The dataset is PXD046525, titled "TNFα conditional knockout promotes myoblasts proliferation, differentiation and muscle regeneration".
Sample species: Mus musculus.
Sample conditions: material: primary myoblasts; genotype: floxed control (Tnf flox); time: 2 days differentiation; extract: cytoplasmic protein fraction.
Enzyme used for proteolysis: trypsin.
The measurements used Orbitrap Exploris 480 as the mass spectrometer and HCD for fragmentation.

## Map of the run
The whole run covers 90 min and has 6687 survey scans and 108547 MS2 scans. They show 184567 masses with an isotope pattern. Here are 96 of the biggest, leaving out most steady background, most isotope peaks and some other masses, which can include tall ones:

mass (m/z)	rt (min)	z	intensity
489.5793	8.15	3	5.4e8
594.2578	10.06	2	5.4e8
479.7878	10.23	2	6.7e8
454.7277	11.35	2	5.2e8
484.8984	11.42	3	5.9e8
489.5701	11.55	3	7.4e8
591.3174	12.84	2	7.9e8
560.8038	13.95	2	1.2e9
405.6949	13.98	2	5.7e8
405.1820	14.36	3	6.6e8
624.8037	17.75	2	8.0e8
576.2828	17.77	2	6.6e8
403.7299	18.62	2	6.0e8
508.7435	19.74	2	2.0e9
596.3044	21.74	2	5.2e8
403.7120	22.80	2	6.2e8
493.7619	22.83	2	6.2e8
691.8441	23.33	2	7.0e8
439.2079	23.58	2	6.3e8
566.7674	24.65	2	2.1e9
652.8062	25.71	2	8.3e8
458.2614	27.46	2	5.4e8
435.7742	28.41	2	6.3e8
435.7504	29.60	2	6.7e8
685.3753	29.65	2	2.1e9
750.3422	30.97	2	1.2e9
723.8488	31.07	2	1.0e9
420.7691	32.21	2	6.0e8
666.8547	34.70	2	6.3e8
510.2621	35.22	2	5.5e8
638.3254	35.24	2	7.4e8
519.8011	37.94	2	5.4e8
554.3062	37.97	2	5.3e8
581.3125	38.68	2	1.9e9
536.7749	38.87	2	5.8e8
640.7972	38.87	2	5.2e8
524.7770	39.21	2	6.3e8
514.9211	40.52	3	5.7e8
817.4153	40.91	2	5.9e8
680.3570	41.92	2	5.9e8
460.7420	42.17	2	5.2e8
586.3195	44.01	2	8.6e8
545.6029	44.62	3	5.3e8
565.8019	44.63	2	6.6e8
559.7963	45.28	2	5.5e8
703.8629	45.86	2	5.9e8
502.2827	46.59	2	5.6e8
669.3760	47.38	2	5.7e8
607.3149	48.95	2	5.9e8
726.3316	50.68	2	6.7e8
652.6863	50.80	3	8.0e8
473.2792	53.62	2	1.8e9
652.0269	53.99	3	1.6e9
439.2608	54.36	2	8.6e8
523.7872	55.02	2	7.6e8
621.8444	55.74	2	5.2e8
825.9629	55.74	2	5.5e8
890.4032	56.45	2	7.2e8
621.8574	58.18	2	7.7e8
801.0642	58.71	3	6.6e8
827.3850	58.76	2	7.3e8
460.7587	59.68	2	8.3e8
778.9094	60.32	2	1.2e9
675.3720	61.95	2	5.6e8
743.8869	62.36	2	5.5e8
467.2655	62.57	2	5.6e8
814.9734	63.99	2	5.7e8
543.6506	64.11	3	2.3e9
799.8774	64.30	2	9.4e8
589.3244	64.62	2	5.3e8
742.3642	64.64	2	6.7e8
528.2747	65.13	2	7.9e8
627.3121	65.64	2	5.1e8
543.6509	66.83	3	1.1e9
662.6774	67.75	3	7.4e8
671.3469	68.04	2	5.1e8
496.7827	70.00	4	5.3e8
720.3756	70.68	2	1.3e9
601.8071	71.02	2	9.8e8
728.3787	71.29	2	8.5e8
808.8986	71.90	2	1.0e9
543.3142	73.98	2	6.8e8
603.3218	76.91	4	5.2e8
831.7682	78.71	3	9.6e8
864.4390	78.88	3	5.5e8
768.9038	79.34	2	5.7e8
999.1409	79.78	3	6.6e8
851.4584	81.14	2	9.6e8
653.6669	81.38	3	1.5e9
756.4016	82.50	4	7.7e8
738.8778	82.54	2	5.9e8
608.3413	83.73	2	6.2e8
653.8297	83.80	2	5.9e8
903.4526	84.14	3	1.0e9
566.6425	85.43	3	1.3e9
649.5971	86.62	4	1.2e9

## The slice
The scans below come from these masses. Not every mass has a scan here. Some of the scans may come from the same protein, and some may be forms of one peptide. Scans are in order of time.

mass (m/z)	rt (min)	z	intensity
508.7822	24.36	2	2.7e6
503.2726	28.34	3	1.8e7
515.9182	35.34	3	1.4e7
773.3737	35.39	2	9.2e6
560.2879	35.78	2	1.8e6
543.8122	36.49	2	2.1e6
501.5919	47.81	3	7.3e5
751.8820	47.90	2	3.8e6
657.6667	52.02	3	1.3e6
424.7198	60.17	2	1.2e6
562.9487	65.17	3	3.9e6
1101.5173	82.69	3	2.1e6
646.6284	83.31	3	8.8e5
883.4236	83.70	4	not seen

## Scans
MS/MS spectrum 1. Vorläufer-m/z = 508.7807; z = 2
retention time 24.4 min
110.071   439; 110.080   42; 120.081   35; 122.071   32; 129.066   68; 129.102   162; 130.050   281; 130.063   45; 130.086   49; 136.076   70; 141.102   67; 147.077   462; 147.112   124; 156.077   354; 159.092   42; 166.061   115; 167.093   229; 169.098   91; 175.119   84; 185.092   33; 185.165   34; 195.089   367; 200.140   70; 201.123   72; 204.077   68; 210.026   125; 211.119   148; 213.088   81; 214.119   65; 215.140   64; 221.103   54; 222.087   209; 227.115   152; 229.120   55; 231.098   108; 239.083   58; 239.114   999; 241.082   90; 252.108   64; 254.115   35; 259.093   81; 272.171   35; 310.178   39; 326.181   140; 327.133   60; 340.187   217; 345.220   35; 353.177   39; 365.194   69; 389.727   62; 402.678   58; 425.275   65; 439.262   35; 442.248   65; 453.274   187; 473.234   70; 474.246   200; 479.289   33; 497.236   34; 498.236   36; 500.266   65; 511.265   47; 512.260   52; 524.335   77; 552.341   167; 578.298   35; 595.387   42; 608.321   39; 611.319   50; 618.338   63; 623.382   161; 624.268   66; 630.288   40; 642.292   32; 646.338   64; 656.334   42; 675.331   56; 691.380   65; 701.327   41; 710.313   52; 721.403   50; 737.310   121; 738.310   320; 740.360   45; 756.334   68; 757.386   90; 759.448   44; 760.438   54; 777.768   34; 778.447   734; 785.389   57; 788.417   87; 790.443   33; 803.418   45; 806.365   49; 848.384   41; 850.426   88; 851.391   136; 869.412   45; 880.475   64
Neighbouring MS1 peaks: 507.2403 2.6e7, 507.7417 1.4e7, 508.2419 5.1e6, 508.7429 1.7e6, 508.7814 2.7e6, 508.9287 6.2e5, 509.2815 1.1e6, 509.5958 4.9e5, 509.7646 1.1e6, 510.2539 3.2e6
Peptide call: THPELLVAH (confidence 99%)
Ions assigned:
110.071  immonium H
156.077  y1
211.119  a2
221.103  b2-H2O
227.115  y2
239.114  b2
326.181  y3
340.187  internal PEL
389.727  y7^2
439.262  y4
453.274  internal PELL
500.266  precursor-NH3^2
552.341  y5
578.298  b5
691.380  b6
760.438  y7-H2O
778.447  y7
790.443  b7

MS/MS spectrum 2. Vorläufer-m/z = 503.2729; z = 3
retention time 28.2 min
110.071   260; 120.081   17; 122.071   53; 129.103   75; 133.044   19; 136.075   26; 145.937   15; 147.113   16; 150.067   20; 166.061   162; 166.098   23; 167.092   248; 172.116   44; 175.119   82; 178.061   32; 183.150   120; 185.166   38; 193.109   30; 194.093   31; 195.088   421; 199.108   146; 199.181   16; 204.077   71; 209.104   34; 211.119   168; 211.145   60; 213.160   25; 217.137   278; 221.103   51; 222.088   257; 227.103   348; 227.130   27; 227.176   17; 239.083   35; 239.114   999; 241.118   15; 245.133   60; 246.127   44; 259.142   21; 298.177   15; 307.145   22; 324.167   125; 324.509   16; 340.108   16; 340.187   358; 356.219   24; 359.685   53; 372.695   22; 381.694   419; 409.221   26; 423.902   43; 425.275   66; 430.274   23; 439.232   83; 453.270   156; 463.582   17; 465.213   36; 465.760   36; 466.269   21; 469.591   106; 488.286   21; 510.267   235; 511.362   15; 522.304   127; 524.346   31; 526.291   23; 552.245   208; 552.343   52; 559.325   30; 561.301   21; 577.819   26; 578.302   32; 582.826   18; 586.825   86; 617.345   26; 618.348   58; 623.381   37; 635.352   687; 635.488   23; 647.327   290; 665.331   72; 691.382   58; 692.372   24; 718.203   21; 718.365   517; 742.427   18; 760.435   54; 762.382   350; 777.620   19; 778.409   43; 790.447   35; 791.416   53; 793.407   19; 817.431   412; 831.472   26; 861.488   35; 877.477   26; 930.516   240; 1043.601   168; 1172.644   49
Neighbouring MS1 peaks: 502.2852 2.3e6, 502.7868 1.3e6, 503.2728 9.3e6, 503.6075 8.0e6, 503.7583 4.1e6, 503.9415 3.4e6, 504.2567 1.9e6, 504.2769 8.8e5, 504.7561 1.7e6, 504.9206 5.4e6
Compared with scan 1, this peptide measures about 491.25 Da heavier. Recurring here: scan 1's b2, b6 and b7. Shifted by that mass: scan 1's y1 to 647.327 (y5 here), y2 to 718.365 (y6 here), y3 to 817.431 (y7 here), y4 to 930.516 (y8 here), y5 to 1043.601 (y9 here).
Peptide call: THPELLVAHAYTR (confidence 99%)
Ions assigned:
110.071  immonium H
136.075  immonium Y
175.119  y1
185.166  internal LV-CO
199.108  internal PE-CO
199.181  internal LL-CO
209.104  internal AH
211.119  a2
213.160  internal LV
221.103  b2-H2O
227.103  internal PE
227.176  internal LL
239.114  b2
259.142  y2-NH3
324.167  y5^2
340.187  internal PEL
356.219  internal ELL
359.685  y6^2
409.221  y7^2
423.902  y11^3
439.232  y3
453.270  internal PELL
465.213  b4
465.760  y8^2
469.591  y12^3
510.267  y4
522.304  y9^2
526.291  b10-H2O^2
552.343  internal PELLV
577.819  y10-H2O^2
586.825  y10^2
623.381  internal PELLVA
635.352  y11^2
647.327  y5
691.382  b6
718.365  y6
790.447  b7
817.431  y7
861.488  b8
930.516  y8
1043.601  y9
1172.644  y10

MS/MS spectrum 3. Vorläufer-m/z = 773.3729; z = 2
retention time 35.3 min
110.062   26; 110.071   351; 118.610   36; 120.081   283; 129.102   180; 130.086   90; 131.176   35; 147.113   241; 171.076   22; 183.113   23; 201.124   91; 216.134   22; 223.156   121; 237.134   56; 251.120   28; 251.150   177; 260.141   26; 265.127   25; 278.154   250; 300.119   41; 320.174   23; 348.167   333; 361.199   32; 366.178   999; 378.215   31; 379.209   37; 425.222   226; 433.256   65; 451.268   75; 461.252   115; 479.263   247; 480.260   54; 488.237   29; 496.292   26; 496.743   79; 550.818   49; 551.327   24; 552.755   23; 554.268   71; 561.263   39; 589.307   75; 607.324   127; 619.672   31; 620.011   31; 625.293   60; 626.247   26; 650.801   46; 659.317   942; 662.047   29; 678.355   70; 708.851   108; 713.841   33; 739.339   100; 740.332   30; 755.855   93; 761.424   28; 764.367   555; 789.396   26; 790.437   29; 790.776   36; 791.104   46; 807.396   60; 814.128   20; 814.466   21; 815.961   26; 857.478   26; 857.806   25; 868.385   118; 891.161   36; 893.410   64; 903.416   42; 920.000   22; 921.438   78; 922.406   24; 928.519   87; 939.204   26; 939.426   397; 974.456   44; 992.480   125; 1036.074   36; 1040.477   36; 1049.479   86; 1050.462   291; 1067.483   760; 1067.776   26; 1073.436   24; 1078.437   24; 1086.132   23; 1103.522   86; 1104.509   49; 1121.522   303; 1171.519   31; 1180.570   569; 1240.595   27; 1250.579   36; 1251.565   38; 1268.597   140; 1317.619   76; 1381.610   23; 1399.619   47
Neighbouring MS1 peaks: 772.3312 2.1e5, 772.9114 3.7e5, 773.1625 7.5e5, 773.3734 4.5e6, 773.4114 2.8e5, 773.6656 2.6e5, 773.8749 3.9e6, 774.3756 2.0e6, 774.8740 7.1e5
Peptide call: EVHIQAENAEFMK (confidence 99%)
Ions assigned:
110.071  immonium H
120.081  immonium F
129.102  y1-H2O
130.086  y1-NH3
147.113  y1
201.124  a2
223.156  internal HI-CO
237.134  internal VH
251.150  internal HI
260.141  y2-H2O
278.154  y2
348.167  b3-H2O
366.178  b3
379.209  internal HIQ
425.222  y3
451.268  a4
461.252  b4-H2O
479.263  b4
488.237  b9-NH3^2
496.743  b9^2
552.755  b10-NH3^2
554.268  y4
561.263  b10^2
589.307  b5-H2O
607.324  b5
650.801  y11-NH3^2
659.317  y11^2
678.355  b6
708.851  y12^2
739.339  y6
764.367  precursor-H2O^2
789.396  b7-H2O
807.396  b7
868.385  y7
921.438  b8
922.406  y8-NH3
939.426  y8
992.480  b9
1049.479  y9-H2O
1050.462  y9-NH3
1067.483  y9
1103.522  b10-H2O
1104.509  b10-NH3
1121.522  b10
1180.570  y10
1240.595  a11
1250.579  b11-H2O
1251.565  b11-NH3
1268.597  b11
1317.619  y11
1381.610  b12-H2O
1399.619  b12

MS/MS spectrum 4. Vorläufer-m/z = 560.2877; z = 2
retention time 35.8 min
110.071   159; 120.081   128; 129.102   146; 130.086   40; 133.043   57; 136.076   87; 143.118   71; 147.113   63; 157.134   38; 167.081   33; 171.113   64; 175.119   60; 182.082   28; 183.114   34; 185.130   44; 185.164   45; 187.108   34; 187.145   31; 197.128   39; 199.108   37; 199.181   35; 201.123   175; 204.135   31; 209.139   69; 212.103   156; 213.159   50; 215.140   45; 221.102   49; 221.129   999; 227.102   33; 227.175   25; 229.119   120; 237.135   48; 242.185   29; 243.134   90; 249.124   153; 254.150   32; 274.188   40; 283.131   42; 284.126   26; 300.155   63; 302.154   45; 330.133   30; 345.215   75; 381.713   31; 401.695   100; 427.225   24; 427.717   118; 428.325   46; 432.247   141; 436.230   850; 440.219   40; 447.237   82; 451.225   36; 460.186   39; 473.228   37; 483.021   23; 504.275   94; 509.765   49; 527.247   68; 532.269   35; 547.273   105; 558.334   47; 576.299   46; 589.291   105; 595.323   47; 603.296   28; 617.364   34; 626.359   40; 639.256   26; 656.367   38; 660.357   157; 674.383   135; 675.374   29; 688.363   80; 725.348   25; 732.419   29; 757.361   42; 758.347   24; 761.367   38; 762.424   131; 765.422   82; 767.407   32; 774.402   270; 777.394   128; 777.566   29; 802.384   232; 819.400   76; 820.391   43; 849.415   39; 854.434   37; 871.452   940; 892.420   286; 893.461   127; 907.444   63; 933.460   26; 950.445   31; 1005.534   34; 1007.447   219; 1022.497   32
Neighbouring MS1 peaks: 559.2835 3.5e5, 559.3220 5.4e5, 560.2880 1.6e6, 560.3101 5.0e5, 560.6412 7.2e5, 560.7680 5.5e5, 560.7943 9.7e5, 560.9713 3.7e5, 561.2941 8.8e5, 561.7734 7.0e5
Peptide call: TFPNIDSPTK (confidence 99%)
Ions assigned:
120.081  immonium F
129.102  y1-H2O
130.086  y1-NH3
147.113  y1
171.113  internal PT-CO
199.108  internal PT
201.123  internal ID-CO
212.103  internal PN
221.129  a2
229.119  internal ID
249.124  b2
345.215  y3
427.225  y8-H2O^2
427.717  y8-NH3^2
432.247  y4
436.230  y8^2
509.765  y9^2
527.247  internal PNIDS
547.273  y5
660.357  y6
774.402  y7
854.434  y8-NH3
871.452  y8

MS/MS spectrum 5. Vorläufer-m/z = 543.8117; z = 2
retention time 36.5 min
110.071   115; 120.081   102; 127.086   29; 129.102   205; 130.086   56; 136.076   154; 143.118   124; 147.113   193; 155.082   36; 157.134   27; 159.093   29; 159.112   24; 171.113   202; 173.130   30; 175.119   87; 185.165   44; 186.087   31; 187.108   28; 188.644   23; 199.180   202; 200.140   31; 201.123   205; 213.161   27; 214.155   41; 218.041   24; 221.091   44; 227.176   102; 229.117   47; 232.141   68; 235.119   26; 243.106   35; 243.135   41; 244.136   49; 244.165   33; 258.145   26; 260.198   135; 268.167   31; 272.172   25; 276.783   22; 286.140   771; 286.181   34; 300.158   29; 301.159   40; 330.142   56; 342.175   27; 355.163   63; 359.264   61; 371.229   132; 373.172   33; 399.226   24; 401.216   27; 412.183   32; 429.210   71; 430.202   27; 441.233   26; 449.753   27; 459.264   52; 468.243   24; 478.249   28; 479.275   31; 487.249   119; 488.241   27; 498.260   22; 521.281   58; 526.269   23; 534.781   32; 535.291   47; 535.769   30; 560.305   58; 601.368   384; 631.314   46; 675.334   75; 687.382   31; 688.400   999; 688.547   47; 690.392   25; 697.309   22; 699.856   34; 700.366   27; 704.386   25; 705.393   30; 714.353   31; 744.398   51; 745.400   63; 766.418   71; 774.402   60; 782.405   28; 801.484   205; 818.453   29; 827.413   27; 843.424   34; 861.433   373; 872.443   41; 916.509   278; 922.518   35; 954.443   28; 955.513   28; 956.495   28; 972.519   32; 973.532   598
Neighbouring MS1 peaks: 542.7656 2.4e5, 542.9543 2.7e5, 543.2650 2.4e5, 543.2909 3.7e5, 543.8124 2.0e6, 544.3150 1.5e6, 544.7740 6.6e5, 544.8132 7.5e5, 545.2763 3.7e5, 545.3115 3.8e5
Peptide call: LGDLSGGQVLK (confidence 99%)
Ions assigned:
129.102  y1-H2O
130.086  y1-NH3
143.118  a2
147.113  y1
171.113  b2
173.130  internal LS-CO
185.165  internal VL-CO
186.087  internal GQ
201.123  internal LS
213.161  internal VL
229.117  internal DL
258.145  a3
260.198  y2
286.140  b3
330.142  internal SGGQ
342.175  internal GGQV
359.264  y3
371.229  a4
373.172  internal GDLS
399.226  b4
449.753  y9-H2O^2
468.243  b5-H2O
601.368  y6
688.400  y7
801.484  y8
916.509  y9
955.513  y10-H2O
973.532  y10

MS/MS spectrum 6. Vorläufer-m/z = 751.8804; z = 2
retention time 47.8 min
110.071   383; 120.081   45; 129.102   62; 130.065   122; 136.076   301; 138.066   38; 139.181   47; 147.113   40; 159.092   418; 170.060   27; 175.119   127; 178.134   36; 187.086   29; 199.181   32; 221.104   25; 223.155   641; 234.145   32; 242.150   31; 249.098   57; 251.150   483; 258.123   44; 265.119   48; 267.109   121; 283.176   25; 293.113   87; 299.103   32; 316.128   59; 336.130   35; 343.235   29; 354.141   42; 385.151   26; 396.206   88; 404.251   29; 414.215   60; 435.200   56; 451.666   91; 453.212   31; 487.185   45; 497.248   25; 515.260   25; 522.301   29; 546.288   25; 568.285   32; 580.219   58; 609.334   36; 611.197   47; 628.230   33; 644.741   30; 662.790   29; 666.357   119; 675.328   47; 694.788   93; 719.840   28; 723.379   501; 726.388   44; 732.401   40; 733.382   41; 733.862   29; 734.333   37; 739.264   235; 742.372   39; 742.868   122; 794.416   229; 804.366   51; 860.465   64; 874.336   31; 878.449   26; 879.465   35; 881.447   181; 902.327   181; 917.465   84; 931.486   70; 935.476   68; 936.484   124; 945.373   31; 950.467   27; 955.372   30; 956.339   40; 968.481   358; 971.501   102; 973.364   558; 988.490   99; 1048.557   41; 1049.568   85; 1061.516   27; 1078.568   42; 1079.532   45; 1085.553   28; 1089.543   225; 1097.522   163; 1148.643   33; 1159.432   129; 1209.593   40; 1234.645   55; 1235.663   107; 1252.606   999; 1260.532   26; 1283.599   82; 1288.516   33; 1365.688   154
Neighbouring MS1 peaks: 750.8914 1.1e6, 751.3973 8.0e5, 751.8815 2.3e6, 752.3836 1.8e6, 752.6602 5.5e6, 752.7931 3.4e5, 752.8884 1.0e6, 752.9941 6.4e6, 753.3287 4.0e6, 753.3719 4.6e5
Peptide call: HIYTALEEEIER (confidence 99%)
Ions assigned:
110.071  immonium H
136.076  immonium Y
175.119  y1
223.155  a2
251.150  b2
396.206  b3-H2O
414.215  b3
497.248  b4-H2O
515.260  b4
546.288  y4
568.285  b5-H2O
675.328  y5
742.868  precursor-H2O^2
804.366  y6
917.465  y7
988.490  y8
1089.543  y9
1252.606  y10
1365.688  y11

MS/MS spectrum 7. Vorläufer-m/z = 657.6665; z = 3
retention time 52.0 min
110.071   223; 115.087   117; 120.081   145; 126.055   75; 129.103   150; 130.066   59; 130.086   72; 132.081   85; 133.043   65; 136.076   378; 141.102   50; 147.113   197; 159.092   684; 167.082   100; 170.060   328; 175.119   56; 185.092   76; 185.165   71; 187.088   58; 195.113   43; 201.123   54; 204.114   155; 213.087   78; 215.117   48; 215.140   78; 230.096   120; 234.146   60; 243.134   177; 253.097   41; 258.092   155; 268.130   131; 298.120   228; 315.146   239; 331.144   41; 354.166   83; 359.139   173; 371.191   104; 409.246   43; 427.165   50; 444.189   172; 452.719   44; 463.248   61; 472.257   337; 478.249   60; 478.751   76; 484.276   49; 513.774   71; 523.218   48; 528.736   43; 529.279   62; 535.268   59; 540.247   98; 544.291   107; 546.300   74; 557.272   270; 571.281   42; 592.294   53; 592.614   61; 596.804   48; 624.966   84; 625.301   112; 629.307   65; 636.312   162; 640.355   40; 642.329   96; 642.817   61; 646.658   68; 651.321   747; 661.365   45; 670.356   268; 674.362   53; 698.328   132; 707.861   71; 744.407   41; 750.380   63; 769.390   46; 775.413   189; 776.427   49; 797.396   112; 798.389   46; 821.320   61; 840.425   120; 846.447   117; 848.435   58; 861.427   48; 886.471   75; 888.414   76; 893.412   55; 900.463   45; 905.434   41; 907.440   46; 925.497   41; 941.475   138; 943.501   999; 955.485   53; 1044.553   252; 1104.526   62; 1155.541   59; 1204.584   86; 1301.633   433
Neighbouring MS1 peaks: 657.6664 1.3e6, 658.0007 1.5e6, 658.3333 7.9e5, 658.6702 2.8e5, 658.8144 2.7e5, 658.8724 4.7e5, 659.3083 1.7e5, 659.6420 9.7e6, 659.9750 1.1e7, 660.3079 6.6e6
Peptide call: WQEIIPC(+57.02)TPATQHYVK (confidence 99%)
Ions assigned:
110.071  immonium H
129.103  y1-H2O
130.086  y1-NH3
133.043  immonium C(cam)
136.076  immonium Y
147.113  y1
159.092  immonium W
215.140  internal EI-CO
230.096  internal PC(+57.02)-CO
243.134  internal EI
258.092  internal PC(+57.02)
298.120  b2-NH3
315.146  b2
359.139  internal PC(+57.02)T
371.191  internal QEI
409.246  y3
427.165  b3-NH3
444.189  b3
463.248  y8-H2O^2
472.257  y8^2
484.276  internal QEII
513.774  y9-H2O^2
529.279  y4-NH3
540.247  b4-NH3
546.300  y4
557.272  b4
651.321  y11^2
670.356  b5
674.362  y5
698.328  internal PATQHY
707.861  y12^2
750.380  b6-NH3
775.413  y6
846.447  y7
925.497  y8-H2O
943.501  y8
1044.553  y9
1204.584  y10
1301.633  y11

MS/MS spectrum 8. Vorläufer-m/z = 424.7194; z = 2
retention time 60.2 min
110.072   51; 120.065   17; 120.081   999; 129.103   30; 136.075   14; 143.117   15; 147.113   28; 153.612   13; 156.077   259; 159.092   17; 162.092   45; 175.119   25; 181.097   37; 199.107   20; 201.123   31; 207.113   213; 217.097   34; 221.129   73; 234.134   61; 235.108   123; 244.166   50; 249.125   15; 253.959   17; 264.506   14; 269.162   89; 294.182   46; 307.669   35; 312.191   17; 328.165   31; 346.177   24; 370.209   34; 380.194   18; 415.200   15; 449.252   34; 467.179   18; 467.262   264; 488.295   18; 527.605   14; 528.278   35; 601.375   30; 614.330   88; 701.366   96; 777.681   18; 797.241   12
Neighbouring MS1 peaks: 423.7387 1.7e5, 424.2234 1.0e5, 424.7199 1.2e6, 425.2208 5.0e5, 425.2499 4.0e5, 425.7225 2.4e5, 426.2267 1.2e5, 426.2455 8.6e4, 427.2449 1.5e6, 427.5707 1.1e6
Peptide call: FSFPTIH (confidence 99%)
Ions assigned:
110.072  immonium H
120.081  immonium F
156.077  y1
181.097  internal PT-H2O
199.107  internal PT
207.113  a2
217.097  b2-H2O
234.134  y4^2
235.108  b2
269.162  y2
294.182  internal PTI-H2O
307.669  y5^2
312.191  internal PTI
328.165  internal FPT-H2O
346.177  internal FPT
370.209  y3
449.252  y4-H2O
467.262  y4
614.330  y5
701.366  y6

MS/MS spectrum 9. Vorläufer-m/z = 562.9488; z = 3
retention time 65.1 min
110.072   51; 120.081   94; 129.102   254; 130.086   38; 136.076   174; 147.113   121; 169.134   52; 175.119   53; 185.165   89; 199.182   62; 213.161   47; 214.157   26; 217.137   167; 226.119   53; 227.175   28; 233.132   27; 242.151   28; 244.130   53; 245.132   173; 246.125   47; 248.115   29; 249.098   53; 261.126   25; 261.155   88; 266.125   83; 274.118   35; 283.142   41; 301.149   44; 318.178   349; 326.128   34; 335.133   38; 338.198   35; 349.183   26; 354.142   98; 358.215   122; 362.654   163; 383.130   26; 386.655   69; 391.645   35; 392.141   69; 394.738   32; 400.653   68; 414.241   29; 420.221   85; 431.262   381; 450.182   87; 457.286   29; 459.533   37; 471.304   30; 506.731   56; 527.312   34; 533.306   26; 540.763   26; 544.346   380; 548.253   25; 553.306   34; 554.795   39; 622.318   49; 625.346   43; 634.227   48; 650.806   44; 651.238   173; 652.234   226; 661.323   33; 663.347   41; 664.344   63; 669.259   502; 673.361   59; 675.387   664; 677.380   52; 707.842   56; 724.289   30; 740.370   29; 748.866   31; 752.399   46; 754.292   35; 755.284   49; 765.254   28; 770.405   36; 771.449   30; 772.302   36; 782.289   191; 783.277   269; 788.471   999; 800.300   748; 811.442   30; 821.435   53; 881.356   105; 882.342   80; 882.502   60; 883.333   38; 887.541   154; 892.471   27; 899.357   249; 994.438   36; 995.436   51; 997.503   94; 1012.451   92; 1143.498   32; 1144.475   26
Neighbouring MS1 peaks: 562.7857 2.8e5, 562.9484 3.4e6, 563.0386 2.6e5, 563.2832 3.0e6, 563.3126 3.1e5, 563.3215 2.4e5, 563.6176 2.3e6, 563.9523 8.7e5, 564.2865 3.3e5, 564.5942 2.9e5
Peptide call: no peptide assigned

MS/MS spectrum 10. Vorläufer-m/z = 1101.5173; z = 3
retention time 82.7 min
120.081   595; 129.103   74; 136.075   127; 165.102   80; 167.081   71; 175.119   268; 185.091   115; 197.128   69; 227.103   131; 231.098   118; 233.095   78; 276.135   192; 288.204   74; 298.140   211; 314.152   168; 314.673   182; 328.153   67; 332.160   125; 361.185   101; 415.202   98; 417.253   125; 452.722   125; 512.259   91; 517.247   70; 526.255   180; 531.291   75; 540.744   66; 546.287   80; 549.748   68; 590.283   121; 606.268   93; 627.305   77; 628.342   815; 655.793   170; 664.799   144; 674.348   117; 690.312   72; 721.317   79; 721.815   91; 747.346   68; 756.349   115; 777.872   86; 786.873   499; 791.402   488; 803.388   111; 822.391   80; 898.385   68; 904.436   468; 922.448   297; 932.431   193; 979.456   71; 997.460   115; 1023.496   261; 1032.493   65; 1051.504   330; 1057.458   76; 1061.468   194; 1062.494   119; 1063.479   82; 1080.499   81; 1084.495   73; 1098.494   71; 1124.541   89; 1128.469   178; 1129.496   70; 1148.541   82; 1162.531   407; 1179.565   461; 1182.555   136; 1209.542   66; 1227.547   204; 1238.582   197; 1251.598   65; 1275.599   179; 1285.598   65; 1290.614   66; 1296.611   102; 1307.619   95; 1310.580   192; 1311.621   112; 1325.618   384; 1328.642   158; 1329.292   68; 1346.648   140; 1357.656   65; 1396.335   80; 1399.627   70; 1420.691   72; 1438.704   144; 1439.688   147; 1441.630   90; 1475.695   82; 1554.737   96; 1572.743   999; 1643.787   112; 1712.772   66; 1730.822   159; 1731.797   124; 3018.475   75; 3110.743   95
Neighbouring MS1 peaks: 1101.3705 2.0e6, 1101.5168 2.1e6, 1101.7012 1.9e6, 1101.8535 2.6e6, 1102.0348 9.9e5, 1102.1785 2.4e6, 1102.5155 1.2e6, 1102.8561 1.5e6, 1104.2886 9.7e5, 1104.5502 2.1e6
Peptide call: TEPVAEEGEDAVTMLSAPEALTEEEQEELR (confidence 90%)
Ions assigned:
175.119  y1
231.098  b2
288.204  y2
298.140  internal APE
328.153  b3
417.253  y3
526.255  internal PVAEE
546.287  y4
627.305  b6
674.348  y5
756.349  b7
777.872  y13-H2O^2
786.873  y13^2
803.388  y6
822.391  y14^2
922.448  y16^2
932.431  y7
979.456  y17-NH3^2
1061.468  y8
1128.469  b11
1162.531  y9
1209.542  b12-H2O
1227.547  b12
1275.599  y10
1310.580  b13-H2O
1328.642  y11-H2O
1346.648  y11
1441.630  b14-H2O
1475.695  y12
1554.737  y13-H2O
1572.743  y13
1643.787  y14
1712.772  b17-H2O
1730.822  y15

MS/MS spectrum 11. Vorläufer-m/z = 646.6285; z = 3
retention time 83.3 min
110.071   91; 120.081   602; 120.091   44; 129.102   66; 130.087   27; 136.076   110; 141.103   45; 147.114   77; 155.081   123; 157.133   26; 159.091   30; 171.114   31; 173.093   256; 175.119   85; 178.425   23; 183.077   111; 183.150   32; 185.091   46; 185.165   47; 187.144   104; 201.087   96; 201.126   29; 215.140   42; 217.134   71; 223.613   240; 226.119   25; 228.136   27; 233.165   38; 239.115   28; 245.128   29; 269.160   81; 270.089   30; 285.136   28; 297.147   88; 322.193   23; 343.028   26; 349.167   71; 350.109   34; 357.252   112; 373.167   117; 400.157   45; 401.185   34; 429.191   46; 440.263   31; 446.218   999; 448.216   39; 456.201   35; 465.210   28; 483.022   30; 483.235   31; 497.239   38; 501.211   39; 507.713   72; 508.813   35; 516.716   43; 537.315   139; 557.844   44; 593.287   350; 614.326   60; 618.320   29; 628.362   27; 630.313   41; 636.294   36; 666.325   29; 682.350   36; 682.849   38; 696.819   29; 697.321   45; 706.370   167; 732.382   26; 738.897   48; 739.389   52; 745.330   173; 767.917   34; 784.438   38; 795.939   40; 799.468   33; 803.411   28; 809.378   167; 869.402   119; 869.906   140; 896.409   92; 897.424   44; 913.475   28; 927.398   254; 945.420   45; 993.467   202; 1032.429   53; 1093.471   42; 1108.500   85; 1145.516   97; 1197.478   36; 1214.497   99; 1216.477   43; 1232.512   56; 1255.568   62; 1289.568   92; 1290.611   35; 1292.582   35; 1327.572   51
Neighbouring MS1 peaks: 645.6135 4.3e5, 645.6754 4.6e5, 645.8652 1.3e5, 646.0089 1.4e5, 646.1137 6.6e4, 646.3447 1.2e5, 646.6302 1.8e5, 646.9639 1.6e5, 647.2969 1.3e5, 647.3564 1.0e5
Peptide call: EAPFTHFDPSCLFPACR (confidence 99%)
Ions assigned:
110.071  immonium H
120.081  immonium F
173.093  a2
175.119  y1
183.077  b2-H2O
185.091  internal PS
201.087  b2
217.134  internal PF-CO
223.613  y4^2
239.115  internal TH
245.128  internal PF
285.136  internal HF
297.147  y5^2
349.167  y3
401.185  internal PSCL
429.191  y4-NH3
446.218  y4
483.235  internal PFTH
497.239  y9^2
501.211  internal THFD
593.287  y5
696.819  y12^2
697.321  y12^2 isotope
706.370  y6
745.330  internal PFTHFD
809.378  y7
869.402  y15^2
869.906  y15^2 isotope
896.409  y8
927.398  b8-H2O
945.420  b8
993.467  y9
1108.500  y10
1214.497  b11-H2O
1232.512  b11
1255.568  y11
1327.572  b12-H2O

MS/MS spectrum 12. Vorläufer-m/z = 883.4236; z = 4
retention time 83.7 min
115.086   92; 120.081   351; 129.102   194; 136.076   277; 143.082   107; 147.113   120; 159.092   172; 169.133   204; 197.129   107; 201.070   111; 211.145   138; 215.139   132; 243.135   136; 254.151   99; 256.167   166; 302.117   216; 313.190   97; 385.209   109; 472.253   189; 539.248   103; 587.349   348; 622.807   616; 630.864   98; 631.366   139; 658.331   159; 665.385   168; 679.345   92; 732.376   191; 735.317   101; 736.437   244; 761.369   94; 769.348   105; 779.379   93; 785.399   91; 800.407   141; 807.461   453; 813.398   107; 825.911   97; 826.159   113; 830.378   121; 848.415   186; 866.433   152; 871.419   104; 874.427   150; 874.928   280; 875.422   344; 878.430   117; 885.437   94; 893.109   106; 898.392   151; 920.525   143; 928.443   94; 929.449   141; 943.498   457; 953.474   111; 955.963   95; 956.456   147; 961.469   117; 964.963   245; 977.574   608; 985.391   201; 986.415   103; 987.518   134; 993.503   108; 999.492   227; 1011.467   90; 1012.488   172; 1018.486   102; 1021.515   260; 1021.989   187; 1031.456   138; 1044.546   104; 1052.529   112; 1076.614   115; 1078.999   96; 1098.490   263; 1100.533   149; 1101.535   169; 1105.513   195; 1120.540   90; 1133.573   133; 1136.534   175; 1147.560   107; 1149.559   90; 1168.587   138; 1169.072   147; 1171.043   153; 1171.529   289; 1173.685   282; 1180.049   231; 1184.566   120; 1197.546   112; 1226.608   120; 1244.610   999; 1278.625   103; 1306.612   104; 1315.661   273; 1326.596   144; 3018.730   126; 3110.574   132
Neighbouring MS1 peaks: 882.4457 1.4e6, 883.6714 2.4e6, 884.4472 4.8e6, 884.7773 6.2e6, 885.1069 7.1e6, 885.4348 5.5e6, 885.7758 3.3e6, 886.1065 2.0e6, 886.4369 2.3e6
Against scan 7, this peptide measures about 1559.69 Da heavier. The peaks in common include scan 7's y1, y8, y8^2 and y9.
Peptide call: AALEQDMAFWYGPHWQEIIPCTPATQHYVK (confidence 90%)
Ions assigned:
115.086  a2
120.081  immonium F
129.102  y1-H2O
136.076  immonium Y
143.082  b2
147.113  y1
159.092  immonium W
256.167  b3
302.117  internal PCT
385.209  b4
472.253  y8^2
622.807  y11^2
679.345  y12^2
800.407  y14^2
830.378  b8
943.498  y8
1044.546  y9
1078.999  b18-NH3^2
1147.560  y10
1184.566  y20^2
1226.608  y11-H2O
1244.610  y11
1326.596  b11

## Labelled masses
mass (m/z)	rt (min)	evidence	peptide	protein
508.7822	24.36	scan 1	THPELLVAH	Hmox1
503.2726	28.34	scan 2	THPELLVAHAYTR	Hmox1
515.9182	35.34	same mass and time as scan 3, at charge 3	EVHIQAENAEFMK	Hmox1
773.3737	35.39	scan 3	EVHIQAENAEFMK	Hmox1
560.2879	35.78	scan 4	TFPNIDSPTK	Hmox1
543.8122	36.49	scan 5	LGDLSGGQVLK	Hmox1
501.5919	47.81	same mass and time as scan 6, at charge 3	HIYTALEEEIER	Hmox1
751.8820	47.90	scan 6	HIYTALEEEIER	Hmox1
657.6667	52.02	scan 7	WQEIIPC(+57.02)TPATQHYVK	Hmox1
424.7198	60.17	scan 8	FSFPTIH	Ggps1
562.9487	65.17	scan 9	no label	-
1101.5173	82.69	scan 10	TEPVAEEGEDAVTMLSAPEALTEEEQEELR	Tpd52
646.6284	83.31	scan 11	EAPFTHFDPSCLFPACR	Ca3
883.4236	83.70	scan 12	AALEQDMAFWYGPHWQEIIPCTPATQHYVK	Hmox1

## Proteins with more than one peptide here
- Scans 1, 2, 3, 4, 5, 6, 7 and 12: 8 peptides of Heme oxygenase 1 (Hmox1, P14901). These scans cover residues 23-35, 56-67, 87-116, 124-136, 138-148 and 168-177 of its 289 residues.